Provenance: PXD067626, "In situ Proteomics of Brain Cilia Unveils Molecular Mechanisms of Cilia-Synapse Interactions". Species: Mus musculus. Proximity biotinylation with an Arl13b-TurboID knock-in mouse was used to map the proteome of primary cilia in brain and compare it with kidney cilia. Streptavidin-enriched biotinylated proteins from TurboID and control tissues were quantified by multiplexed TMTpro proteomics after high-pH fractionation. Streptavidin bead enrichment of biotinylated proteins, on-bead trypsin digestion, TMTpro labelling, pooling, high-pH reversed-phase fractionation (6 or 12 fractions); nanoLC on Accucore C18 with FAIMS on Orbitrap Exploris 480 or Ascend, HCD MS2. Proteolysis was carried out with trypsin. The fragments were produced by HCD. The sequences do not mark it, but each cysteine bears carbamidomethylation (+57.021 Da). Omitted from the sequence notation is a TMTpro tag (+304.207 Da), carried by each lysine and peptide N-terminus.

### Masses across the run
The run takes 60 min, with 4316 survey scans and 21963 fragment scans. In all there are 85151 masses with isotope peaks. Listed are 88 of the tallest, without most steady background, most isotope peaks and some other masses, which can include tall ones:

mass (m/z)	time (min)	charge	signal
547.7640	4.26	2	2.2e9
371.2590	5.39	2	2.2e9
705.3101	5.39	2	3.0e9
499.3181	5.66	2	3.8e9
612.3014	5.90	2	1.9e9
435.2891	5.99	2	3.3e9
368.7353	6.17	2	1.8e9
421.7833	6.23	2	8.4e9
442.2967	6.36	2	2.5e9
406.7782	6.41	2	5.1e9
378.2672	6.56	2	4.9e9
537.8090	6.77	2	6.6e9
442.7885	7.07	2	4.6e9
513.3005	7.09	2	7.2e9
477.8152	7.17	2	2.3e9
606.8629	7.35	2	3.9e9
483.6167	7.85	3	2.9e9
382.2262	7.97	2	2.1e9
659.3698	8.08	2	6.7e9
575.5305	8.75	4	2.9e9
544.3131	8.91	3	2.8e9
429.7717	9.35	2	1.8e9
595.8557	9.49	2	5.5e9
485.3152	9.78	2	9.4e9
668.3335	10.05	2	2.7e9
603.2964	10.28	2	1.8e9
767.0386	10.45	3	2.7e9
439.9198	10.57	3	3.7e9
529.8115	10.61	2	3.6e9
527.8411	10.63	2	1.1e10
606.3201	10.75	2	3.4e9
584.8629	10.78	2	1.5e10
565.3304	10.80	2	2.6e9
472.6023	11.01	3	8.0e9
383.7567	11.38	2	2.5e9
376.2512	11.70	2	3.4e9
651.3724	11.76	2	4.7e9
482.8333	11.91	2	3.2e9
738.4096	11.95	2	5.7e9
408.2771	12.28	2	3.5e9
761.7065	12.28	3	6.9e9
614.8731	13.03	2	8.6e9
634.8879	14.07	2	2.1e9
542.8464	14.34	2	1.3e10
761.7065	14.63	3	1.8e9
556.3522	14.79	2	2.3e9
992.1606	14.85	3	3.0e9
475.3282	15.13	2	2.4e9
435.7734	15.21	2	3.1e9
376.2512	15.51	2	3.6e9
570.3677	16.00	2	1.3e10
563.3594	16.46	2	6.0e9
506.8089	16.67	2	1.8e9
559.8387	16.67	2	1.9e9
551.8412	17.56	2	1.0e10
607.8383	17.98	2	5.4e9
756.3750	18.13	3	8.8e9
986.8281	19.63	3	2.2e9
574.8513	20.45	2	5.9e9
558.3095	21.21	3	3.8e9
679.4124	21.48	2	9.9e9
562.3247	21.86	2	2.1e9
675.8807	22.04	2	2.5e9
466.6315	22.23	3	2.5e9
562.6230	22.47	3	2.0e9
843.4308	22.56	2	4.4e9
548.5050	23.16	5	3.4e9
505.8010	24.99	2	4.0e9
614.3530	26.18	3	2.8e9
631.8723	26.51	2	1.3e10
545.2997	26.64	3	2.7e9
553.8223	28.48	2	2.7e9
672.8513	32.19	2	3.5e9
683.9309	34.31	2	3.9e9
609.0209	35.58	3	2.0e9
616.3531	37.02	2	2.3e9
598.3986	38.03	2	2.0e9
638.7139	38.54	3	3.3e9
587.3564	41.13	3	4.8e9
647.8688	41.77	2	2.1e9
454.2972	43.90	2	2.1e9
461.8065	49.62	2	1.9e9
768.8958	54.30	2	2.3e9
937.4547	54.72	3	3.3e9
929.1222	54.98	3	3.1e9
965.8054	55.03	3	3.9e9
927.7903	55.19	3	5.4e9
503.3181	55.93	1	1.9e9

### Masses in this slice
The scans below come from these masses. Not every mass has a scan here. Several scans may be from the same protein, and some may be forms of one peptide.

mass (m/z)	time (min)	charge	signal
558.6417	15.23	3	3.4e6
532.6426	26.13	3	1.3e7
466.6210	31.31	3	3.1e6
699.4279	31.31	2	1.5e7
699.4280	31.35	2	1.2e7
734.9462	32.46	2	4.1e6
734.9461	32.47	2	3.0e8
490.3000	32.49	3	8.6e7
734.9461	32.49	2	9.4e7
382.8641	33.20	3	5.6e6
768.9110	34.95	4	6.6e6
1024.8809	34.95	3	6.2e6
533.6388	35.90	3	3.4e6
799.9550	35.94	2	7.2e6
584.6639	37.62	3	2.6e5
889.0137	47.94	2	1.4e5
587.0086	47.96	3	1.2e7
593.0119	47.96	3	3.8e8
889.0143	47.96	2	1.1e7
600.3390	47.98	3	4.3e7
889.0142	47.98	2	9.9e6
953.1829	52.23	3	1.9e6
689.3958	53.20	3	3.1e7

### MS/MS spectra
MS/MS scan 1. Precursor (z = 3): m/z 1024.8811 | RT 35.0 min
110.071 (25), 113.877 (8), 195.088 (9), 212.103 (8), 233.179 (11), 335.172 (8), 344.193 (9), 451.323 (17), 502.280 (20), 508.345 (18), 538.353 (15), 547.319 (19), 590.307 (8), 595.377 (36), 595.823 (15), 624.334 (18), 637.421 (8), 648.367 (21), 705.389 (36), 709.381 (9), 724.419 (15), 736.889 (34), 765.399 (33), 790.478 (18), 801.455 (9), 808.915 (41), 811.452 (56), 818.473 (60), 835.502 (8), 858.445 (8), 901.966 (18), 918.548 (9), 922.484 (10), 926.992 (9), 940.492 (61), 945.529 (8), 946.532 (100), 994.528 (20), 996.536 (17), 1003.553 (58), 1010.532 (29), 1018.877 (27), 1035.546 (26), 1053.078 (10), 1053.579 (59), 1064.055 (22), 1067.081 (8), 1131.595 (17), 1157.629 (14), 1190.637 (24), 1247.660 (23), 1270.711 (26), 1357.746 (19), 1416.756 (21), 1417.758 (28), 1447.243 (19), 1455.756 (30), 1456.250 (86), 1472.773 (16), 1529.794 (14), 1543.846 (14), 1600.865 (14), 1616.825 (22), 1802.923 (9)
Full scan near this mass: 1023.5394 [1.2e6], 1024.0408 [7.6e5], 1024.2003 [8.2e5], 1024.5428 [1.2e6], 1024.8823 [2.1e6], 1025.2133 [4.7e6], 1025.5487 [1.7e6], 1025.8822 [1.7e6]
Likeliest peptide: GGQTGLQGPGLSVSGPQGHLESESGK [99%]
Source protein: AHNAK nucleoprotein (Ahnak, E9Q616)
Fragment annotation: 946.532 [b7]; 940.492 [y6]; 818.473 [b6]; 1053.579 [y7]; 1003.553 [b8]; 811.452 [y5]; 808.915 [y13++]; 705.389 [b5]; 595.377 [y3]; 736.889 [y11++]; 765.399 [y12++]; 1455.756 [y11-NH3]; 1010.532 [b19++]; 1018.877 [precursor-H2O+++]; 1270.711 [b11]; 1035.546 [y18++]; 110.071 [immonium H]; 1190.637 [y8]; 1247.660 [y9]; 1064.055 [y19++]; 1616.825 [y13]; 648.367 [b4]; 1357.746 [b12]; 547.319 [b3]; 508.345 [y2]; 901.966 [y15++]; 790.478 [a6]; 624.334 [y9++]; 451.323 [y1]; 1131.595 [b21++]; 1472.773 [y11]; 595.823 [y8++]; 724.419 [y4]; 1157.629 [b10]; 1529.794 [y12]; 1543.846 [b14]; 1600.865 [b15]; 922.484 [y6-H2O]; 195.088 [internal GH]; 1802.923 [y15]; 212.103 [internal GPG]; 1067.081 [b20++]; 858.445 [y14++]

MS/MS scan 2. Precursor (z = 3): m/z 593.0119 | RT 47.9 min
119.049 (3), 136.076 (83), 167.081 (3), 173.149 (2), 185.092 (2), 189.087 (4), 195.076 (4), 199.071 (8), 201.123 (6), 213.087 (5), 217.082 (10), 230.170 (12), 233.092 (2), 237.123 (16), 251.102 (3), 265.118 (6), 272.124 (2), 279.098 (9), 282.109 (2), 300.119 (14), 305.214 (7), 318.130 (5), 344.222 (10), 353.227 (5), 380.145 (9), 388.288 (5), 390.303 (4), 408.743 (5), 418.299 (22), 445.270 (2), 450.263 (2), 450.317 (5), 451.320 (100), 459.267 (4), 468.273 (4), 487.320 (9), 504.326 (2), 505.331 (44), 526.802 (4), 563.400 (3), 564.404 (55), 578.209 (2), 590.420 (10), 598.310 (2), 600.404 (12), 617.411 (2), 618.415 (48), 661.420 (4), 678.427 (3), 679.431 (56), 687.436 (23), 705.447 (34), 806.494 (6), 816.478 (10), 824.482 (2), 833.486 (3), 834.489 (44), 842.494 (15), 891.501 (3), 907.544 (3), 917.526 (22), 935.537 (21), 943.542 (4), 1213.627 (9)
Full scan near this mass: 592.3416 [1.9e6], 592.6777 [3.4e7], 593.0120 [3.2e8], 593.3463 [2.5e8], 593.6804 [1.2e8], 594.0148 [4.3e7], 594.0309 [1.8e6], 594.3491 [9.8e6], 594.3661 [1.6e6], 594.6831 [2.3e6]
Likeliest peptide: LSISETYDLK [99%]
Source protein: Alpha-1-antiproteinase (SERPINA1, P34955, Bos taurus), a common contaminant
Fragment annotation: 451.320 [y1]; 136.076 [immonium Y]; 679.431 [y3]; 564.404 [y2]; 618.415 [b3]; 834.489 [b5]; 505.331 [b2]; 705.447 [b4]; 687.436 [b4-H2O]; 917.526 [b6-H2O]; 418.299 [b1]; 935.537 [b6]; 237.123 [internal TY-CO]; 842.494 [y4]; 300.119 [internal SET-H2O]; 600.404 [b3-H2O]; 590.420 [a3]; 816.478 [b5-H2O]; 217.082 [internal SE]; 380.145 [internal TYD]; 279.098 [internal YD]; 487.320 [b2-H2O]; 1213.627 [b8]; 199.071 [internal SE-H2O]; 305.214 [whole tag]; 201.123 [internal SI]; 806.494 [a5]; 265.118 [internal TY]; 318.130 [internal SET]; 943.542 [y5]; 661.420 [y3-H2O]; 390.303 [a1]; 189.087 [internal SE-CO]; 251.102 [internal YD-CO]; 907.544 [a6]; 824.482 [y4-H2O]

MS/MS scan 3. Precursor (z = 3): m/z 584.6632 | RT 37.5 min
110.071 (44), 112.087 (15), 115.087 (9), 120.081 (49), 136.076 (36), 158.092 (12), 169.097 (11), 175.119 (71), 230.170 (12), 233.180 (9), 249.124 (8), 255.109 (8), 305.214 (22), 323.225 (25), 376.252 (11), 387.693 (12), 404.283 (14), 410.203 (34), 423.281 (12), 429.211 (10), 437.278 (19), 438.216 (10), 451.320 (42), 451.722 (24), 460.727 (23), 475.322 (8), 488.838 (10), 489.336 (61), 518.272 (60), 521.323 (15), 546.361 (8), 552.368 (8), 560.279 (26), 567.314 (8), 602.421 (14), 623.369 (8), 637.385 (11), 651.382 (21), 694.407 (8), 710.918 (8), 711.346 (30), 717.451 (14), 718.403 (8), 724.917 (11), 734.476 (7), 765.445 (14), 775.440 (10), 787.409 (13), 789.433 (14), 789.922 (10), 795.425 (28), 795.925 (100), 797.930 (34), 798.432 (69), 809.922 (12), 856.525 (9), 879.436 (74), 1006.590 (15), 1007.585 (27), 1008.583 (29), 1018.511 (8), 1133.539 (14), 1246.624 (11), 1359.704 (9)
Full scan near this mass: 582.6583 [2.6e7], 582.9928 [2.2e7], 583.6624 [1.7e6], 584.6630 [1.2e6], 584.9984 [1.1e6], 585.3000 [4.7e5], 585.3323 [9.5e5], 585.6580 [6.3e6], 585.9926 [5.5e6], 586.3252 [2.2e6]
Likeliest peptide: ALIDRPAPYFER [99%]
Source protein: Band 4.1-like protein 3 (Epb41l3, Q9WV92)
Fragment annotation: 879.436 [y7]; 175.119 [y1]; 489.336 [b2]; 518.272 [y8++]; 120.081 [immonium F]; 136.076 [immonium Y]; 711.346 [y5]; 305.214 [whole tag]; 651.382 [b9++]; 437.278 [b5++]; 112.087 [immonium R-NH3]; 521.323 [b7++]; 602.421 [b3]; 1133.539 [y9-NH3]; 789.433 [b11++]; 717.451 [b4]; 158.092 [y1-NH3]; 724.917 [b10++]; 376.252 [b1]; 1246.624 [y10-NH3]; 169.097 [internal PA]; 429.211 [internal PAPY]; 856.525 [b5-NH3]; 1359.704 [y11-NH3]; 1018.511 [y8-NH3]

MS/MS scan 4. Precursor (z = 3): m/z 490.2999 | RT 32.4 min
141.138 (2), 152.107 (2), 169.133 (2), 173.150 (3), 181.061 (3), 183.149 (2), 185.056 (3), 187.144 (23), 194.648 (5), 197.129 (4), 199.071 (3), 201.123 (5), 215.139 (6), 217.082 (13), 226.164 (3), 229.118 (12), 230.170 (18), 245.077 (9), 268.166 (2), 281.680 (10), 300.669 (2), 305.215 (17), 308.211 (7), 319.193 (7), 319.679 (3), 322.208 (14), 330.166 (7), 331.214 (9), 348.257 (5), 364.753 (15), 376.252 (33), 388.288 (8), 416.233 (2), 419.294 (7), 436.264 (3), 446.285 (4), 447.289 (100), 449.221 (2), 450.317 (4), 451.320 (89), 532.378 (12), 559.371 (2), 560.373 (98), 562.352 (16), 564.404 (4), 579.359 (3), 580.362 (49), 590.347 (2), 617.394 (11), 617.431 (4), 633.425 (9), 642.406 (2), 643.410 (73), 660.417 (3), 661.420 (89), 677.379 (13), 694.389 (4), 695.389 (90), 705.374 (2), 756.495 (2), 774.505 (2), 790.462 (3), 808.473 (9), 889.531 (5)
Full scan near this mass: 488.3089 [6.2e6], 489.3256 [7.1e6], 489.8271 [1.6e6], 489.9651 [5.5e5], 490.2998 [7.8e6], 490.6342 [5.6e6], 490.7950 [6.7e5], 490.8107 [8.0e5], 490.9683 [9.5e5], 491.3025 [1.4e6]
Likeliest peptide: AALTIDEK [99%]
Source protein: Alpha-1-antiproteinase (SERPINA1, P34955, Bos taurus), a common contaminant
Fragment annotation: 447.289 [b2]; 560.373 [b3]; 695.389 [y3]; 451.320 [y1]; 661.420 [b4]; 643.410 [b4-H2O]; 580.362 [y2]; 376.252 [b1]; 187.144 [internal LT-CO]; 305.215 [whole tag]; 562.352 [y2-H2O]; 217.082 [internal DE-CO]; 677.379 [y3-H2O]; 229.118 [internal ID]; 532.378 [a3]; 281.680 [y2-H2O++]; 633.425 [a4]; 808.473 [y4]; 245.077 [internal DE]; 330.166 [internal TID]; 419.294 [a2]; 215.139 [internal LT]; 889.531 [b6]; 348.257 [a1]; 201.123 [internal ID-CO]; 197.129 [internal LT-H2O]; 790.462 [y4-H2O]; 226.164 [y1++]; 756.495 [b5-H2O]; 774.505 [b5]

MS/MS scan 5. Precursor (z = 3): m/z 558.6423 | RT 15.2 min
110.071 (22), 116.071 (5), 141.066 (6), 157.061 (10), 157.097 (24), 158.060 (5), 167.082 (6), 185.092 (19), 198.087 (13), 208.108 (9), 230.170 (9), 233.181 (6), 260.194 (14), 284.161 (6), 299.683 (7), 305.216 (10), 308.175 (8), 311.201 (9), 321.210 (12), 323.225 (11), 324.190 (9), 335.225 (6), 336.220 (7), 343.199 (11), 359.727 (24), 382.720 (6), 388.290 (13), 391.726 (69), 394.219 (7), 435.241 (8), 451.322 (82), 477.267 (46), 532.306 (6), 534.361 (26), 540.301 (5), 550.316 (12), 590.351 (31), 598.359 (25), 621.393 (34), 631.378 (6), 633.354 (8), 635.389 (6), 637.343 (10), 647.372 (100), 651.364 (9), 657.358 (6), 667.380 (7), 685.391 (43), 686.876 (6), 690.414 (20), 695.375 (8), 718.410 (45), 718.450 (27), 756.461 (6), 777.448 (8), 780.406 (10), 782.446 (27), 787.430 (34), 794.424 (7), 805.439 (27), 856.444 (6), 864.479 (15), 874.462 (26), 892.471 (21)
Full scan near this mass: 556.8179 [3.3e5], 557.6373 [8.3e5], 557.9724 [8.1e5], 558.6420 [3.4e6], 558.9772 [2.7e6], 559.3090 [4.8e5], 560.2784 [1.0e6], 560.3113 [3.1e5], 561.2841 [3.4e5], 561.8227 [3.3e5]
Likeliest peptide: GDLGASSPSM[Oxidation]K [90%]
Source protein: AHNAK nucleoprotein (Ahnak, E9Q616)
Fragment annotation: 647.372 [b4]; 451.322 [y1]; 391.726 [y4++]; 477.267 [b2]; 718.410 [b5]; 685.391 [y3]; 621.393 [y3-CH4SO]; 787.430 [b6-H2O]; 590.351 [b3]; 805.439 [b6]; 782.446 [y4]; 718.450 [y4-CH4SO]; 874.462 [b7-H2O]; 534.361 [y2-CH4SO]; 598.359 [y2]; 359.727 [y4-CH4SO++]; 157.097 [internal SP-CO]; 892.471 [b7]; 690.414 [a5]; 185.092 [internal SP]; 864.479 [a7]; 343.199 [y3++]; 305.216 [whole tag]; 311.201 [y3-CH4SO++]; 777.448 [a6]; 435.241 [y5++]; 667.380 [y3-H2O]; 299.683 [y2++]; 167.082 [internal SP-H2O]; 382.720 [y4-H2O++]

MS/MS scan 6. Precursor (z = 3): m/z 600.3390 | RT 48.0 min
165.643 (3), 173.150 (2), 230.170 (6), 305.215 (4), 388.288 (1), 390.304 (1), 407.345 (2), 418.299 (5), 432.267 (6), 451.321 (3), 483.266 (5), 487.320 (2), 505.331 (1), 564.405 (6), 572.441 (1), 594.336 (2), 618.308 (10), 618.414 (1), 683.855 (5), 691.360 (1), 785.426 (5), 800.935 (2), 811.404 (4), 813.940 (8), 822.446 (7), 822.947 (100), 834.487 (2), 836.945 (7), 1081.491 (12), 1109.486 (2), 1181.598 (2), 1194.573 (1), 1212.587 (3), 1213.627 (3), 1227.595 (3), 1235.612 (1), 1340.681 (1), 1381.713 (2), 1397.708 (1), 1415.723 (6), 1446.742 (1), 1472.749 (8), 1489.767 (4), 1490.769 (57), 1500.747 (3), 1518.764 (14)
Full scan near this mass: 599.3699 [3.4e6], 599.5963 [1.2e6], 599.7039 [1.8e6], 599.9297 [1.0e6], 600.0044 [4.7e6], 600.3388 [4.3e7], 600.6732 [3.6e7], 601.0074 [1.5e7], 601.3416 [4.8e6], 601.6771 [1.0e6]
Likeliest peptide: LSISETYDLK with a sodium ion in place of a proton (+21.982 Da); the site is not settled [40%]
Source protein: Alpha-1-antiproteinase (SERPINA1, P34955, Bos taurus), a common contaminant, if the peptide is right
Fragment annotation: 564.405 [y2]; 483.266 [y5++]; 418.299 [b1]; 305.215 [whole tag]; 451.321 [y1]; 1381.713 [y9]; 594.336 [precursor-H2O+++]; 1181.598 [y7]; 834.487 [b5]; 487.320 [b2-H2O]; 505.331 [b2]; 618.414 [b3]; 390.304 [a1]; 1235.612 [b8]; 691.360 [y9++]

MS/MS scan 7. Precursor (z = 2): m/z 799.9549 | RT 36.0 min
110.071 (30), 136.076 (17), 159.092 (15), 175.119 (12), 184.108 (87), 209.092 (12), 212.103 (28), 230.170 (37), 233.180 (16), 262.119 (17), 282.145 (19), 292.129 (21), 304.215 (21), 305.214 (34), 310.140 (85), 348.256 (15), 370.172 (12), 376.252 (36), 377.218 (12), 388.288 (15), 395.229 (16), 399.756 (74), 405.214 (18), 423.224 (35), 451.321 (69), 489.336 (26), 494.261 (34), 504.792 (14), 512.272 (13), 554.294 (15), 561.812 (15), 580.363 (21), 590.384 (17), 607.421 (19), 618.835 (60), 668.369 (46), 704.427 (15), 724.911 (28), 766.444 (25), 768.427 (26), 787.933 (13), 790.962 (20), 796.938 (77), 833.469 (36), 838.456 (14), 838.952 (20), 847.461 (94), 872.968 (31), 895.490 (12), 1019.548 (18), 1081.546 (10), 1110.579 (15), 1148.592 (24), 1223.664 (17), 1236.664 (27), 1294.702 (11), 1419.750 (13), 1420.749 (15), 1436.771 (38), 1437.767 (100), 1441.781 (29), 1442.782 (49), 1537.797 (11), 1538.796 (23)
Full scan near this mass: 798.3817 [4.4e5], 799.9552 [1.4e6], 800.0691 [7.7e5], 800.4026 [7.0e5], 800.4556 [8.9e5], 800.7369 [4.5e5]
Likeliest peptide: ALTNEWEK [99%]
Source protein: Band 4.1-like protein 3 (Epb41l3, Q9WV92)
Fragment annotation: 451.321 [y1]; 376.252 [b1]; 833.469 [b5]; 305.214 [whole tag]; 489.336 [b2]; 766.444 [y3]; 1148.592 [b7]; 580.363 [y2]; 1019.548 [b6]; 1223.664 [y7]; 590.384 [b3]; 159.092 [immonium W]; 704.427 [b4]; 348.256 [a1]; 1110.579 [y6]; 895.490 [y4]

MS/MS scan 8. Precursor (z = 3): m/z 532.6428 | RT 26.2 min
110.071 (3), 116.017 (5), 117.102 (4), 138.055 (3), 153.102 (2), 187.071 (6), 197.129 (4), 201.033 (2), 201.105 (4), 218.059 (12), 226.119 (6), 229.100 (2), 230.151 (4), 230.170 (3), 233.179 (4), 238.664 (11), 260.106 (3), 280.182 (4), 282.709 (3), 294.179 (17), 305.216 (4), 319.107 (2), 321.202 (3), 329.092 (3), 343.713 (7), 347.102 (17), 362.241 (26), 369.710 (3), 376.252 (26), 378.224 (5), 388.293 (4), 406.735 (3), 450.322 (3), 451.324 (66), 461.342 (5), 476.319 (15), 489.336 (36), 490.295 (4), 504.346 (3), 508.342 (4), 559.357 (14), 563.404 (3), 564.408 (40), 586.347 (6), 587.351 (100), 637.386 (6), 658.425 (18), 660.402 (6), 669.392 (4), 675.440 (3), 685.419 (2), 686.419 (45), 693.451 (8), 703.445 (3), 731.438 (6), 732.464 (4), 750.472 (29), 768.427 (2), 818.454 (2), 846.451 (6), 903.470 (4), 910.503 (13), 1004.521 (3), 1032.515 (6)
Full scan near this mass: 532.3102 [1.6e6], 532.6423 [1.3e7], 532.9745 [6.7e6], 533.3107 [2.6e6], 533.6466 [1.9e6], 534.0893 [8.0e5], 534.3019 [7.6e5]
Likeliest peptide: GPQVCGELK [99%]
Source protein: AHNAK nucleoprotein (Ahnak, E9Q616)
Fragment annotation: 587.351 [b3]; 451.324 [y1]; 686.419 [b4]; 564.408 [y2]; 750.472 [y4]; 362.241 [b1]; 658.425 [a4]; 347.102 [internal CGE]; 559.357 [a3]; 910.503 [y5]; 218.059 [internal CG]; 693.451 [y3]; 226.119 [internal PQ]; 187.071 [internal GE]; 1032.515 [b7]; 846.451 [b5]; 669.392 [b4-NH3]; 305.216 [whole tag]; 732.464 [y4-H2O]; 903.470 [b6]; 675.440 [y3-H2O]; 260.106 [internal VC]; 1004.521 [a7]; 329.092 [internal CGE-H2O]; 282.709 [y2++]; 818.454 [a5]

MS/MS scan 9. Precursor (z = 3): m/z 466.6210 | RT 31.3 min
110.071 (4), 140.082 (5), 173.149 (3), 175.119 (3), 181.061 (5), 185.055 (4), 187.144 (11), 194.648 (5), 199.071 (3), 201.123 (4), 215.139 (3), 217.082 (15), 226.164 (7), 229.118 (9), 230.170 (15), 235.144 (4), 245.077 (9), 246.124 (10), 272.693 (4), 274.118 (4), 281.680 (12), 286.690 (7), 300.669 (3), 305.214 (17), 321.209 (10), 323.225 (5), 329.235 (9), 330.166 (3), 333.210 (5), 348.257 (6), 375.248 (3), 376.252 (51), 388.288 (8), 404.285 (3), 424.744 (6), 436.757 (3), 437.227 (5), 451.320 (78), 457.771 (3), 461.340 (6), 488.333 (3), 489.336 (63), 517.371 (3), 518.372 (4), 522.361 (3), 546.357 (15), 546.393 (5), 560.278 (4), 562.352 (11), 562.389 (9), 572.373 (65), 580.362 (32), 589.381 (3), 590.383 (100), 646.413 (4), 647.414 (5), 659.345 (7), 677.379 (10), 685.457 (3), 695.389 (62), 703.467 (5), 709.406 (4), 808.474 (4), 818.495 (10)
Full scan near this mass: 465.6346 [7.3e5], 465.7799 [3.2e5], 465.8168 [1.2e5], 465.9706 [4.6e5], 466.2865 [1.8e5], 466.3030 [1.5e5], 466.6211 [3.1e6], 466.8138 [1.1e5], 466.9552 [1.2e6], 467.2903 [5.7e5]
Against scan 4, the neutral mass is about 71.04 Da lighter. Recurring here: scan 4's b1, y1, y1++, y2, y3 and y4. Moved by the same mass: that scan's b3 to 489.336 (b2 here), b4 to 590.383 (b3 here), b5 to 703.467 (b4 here), b6 to 818.495 (b5 here).
Likeliest peptide: ALTIDEK [99%]
Source protein: Alpha-1-antiproteinase (SERPINA1, P34955, Bos taurus), a common contaminant
Fragment annotation: 590.383 [b3]; 451.320 [y1]; 572.373 [b3-H2O]; 489.336 [b2]; 695.389 [y3]; 376.252 [b1]; 580.362 [y2]; 305.214 [whole tag]; 217.082 [internal DE-CO]; 281.680 [y2-H2O++]; 562.352 [y2-H2O]; 187.144 [internal LT-CO]; 818.495 [b5]; 677.379 [y3-H2O]; 245.077 [internal DE]; 562.389 [a3]; 229.118 [internal ID]; 226.164 [y1++]; 348.257 [a1]; 461.340 [a2]; 703.467 [b4]; 808.474 [y4]; 201.123 [internal ID-CO]; 215.139 [internal LT]; 685.457 [b4-H2O]; 330.166 [internal TID]

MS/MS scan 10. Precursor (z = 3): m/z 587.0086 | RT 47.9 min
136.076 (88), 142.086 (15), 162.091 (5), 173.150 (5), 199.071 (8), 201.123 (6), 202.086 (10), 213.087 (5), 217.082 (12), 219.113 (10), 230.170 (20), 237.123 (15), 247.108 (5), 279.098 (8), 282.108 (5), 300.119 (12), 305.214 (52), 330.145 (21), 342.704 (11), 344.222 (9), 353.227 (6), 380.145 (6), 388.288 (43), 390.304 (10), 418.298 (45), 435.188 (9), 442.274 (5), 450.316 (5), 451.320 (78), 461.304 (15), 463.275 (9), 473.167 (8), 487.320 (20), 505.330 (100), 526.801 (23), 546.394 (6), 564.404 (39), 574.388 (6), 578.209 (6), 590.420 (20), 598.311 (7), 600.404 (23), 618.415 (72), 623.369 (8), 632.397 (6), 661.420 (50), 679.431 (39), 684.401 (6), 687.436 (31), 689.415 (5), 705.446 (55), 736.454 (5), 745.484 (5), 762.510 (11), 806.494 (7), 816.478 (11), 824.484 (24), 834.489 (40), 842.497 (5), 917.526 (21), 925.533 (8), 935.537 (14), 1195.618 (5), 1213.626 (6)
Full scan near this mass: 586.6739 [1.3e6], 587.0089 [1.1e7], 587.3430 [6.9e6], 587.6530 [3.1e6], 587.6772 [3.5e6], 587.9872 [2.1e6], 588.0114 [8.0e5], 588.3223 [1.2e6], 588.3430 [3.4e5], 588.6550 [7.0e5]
Relative to scan 2, this peptide measures about 18.01 Da lighter. The peaks in common include scan 2's b1, b2, b3, b4, b5, b6, y1 and y2. Shifted by that mass: that scan's b8 to 1195.618, y3 to 661.420, y4 to 824.484, y5 to 925.533.
Likeliest peptide: LSISETYD[Dehydrated]LK [75%] / LSISET[Dehydrated]YDLK [10%]
Same sequence; the site is what is uncertain.
Source protein: Alpha-1-antiproteinase (SERPINA1, P34955, Bos taurus), a common contaminant
Fragment annotation, taking the likeliest candidate: 505.330 [b2]; 136.076 [immonium Y]; 451.320 [y1]; 618.415 [b3]; 705.446 [b4]; 305.214 [whole tag]; 661.420 [y3]; 418.298 [b1]; 834.489 [b5]; 564.404 [y2]; 687.436 [b4-H2O]; 824.484 [y4]; 600.404 [b3-H2O]; 917.526 [b6-H2O]; 590.420 [a3]; 487.320 [b2-H2O]; 935.537 [b6]; 217.082 [internal SE]; 816.478 [b5-H2O]; 390.304 [a1]; 199.071 [internal SE-H2O]; 925.533 [y5]; 806.494 [a5]; 546.394 [y2-H2O]; 201.123 [internal SI]; 1195.618 [b8]

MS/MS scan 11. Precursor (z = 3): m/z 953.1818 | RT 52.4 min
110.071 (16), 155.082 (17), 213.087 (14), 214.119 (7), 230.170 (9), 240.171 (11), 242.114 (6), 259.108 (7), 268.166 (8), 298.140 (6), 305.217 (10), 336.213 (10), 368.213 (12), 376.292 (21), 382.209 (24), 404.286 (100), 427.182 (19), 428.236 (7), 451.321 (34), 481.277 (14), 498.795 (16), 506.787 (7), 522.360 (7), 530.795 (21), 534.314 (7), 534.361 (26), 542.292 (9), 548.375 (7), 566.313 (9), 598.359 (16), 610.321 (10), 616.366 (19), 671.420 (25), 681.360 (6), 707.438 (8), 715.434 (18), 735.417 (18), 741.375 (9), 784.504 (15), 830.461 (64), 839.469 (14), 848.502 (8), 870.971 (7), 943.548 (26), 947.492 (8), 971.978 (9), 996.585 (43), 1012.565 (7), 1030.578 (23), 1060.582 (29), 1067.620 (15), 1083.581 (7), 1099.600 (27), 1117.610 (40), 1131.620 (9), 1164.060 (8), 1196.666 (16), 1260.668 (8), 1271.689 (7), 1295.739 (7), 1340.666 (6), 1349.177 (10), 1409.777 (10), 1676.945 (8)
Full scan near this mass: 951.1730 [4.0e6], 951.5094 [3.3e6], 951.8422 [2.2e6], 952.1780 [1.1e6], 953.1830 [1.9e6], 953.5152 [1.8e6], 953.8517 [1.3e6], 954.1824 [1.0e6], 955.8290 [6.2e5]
Likeliest peptide: VPDVDISSPGINVEAPDIHM[Oxidation]K [99%]
Source protein: AHNAK nucleoprotein (Ahnak, E9Q616)
Fragment annotation: 404.286 [b1]; 830.461 [b5]; 996.585 [y6-CH4SO]; 1117.610 [b8]; 451.321 [y1]; 1060.582 [y6]; 1099.600 [b8-H2O]; 943.548 [b6]; 534.361 [y2-CH4SO]; 671.420 [y3-CH4SO]; 382.209 [internal PGIN]; 1030.578 [b7]; 376.292 [a1]; 530.795 [y6++]; 427.182 [internal PDVD]; 616.366 [b3]; 715.434 [b4]; 735.417 [y3]; 155.082 [internal PG]; 498.795 [y6-CH4SO++]; 110.071 [immonium H]; 1196.666 [y8-CH4SO]; 598.359 [y2]; 784.504 [y4-CH4SO]; 1067.620 [y7-CH4SO]; 481.277 [internal PGINV]; 213.087 [internal PD]; 368.213 [y3++]; 336.213 [y3-CH4SO++]; 305.217 [whole tag]; 1409.777 [y10-CH4SO]; 610.321 [internal PGINVE]; 1131.620 [y7]; 566.313 [y7++]; 1676.945 [y13-CH4SO]; 268.166 [internal PGI]; 848.502 [y4]; 1260.668 [y8]; 1271.689 [b10]; 1295.739 [y9-CH4SO]; 534.314 [y7-CH4SO++]; 214.119 [internal NV]; 1012.565 [b7-H2O]; 870.971 [y13++]; 242.114 [internal SPG]; 298.140 [internal EAP]

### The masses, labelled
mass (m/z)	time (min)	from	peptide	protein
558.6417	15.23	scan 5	GDLGASSPSM[Oxidation]K	Ahnak
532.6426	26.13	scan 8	GPQVCGELK	Ahnak
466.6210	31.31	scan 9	ALTIDEK	SERPINA1 of Bos taurus, a contaminant
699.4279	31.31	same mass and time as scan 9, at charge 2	ALTIDEK	SERPINA1 of Bos taurus, a contaminant
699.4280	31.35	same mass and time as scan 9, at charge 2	ALTIDEK	SERPINA1 of Bos taurus, a contaminant
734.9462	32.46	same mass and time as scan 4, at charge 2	AALTIDEK	SERPINA1 of Bos taurus, a contaminant
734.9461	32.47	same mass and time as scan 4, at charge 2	AALTIDEK	SERPINA1 of Bos taurus, a contaminant
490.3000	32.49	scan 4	AALTIDEK	SERPINA1 of Bos taurus, a contaminant
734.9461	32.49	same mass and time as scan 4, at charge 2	AALTIDEK	SERPINA1 of Bos taurus, a contaminant
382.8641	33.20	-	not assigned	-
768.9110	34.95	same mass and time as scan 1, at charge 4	GGQTGLQGPGLSVSGPQGHLESESGK	Ahnak
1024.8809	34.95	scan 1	GGQTGLQGPGLSVSGPQGHLESESGK	Ahnak
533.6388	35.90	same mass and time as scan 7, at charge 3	ALTNEWEK	Epb41l3
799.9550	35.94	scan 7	ALTNEWEK	Epb41l3
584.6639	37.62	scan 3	ALIDRPAPYFER	Epb41l3
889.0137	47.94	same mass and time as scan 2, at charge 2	LSISETYDLK	SERPINA1 of Bos taurus, a contaminant
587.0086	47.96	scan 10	LSISETYD[Dehydrated]LK (site uncertain)	SERPINA1 of Bos taurus, a contaminant
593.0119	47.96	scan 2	LSISETYDLK	SERPINA1 of Bos taurus, a contaminant
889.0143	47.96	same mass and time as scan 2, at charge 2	LSISETYDLK	SERPINA1 of Bos taurus, a contaminant
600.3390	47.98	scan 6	LSISETYDLK + a sodium ion in place of a proton (+21.982 Da) (site open) (only a guess)	SERPINA1 of Bos taurus, a contaminant, if the peptide is right
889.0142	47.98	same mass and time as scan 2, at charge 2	LSISETYDLK	SERPINA1 of Bos taurus, a contaminant
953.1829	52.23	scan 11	VPDVDISSPGINVEAPDIHM[Oxidation]K	Ahnak
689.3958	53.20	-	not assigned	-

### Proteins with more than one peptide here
- Scans 1, 5, 8 and 11: 4 peptides of AHNAK nucleoprotein (Ahnak, E9Q616). These scans cover residues 4899-4919, 5093-5103, 5206-5214 and 5403-5428 of its 5656 residues.
- Scans 2, 4, 9 and 10: 3 peptides of Alpha-1-antiproteinase (SERPINA1, P34955, Bos taurus), a common contaminant. These scans cover residues 313-322 and 358-365 of its 416 residues. Scan 6 may belong here too.
- Scans 3 and 7: 2 peptides of Band 4.1-like protein 3 (Epb41l3, Q9WV92). These scans cover residues 429-440 and 589-596 of its 929 residues.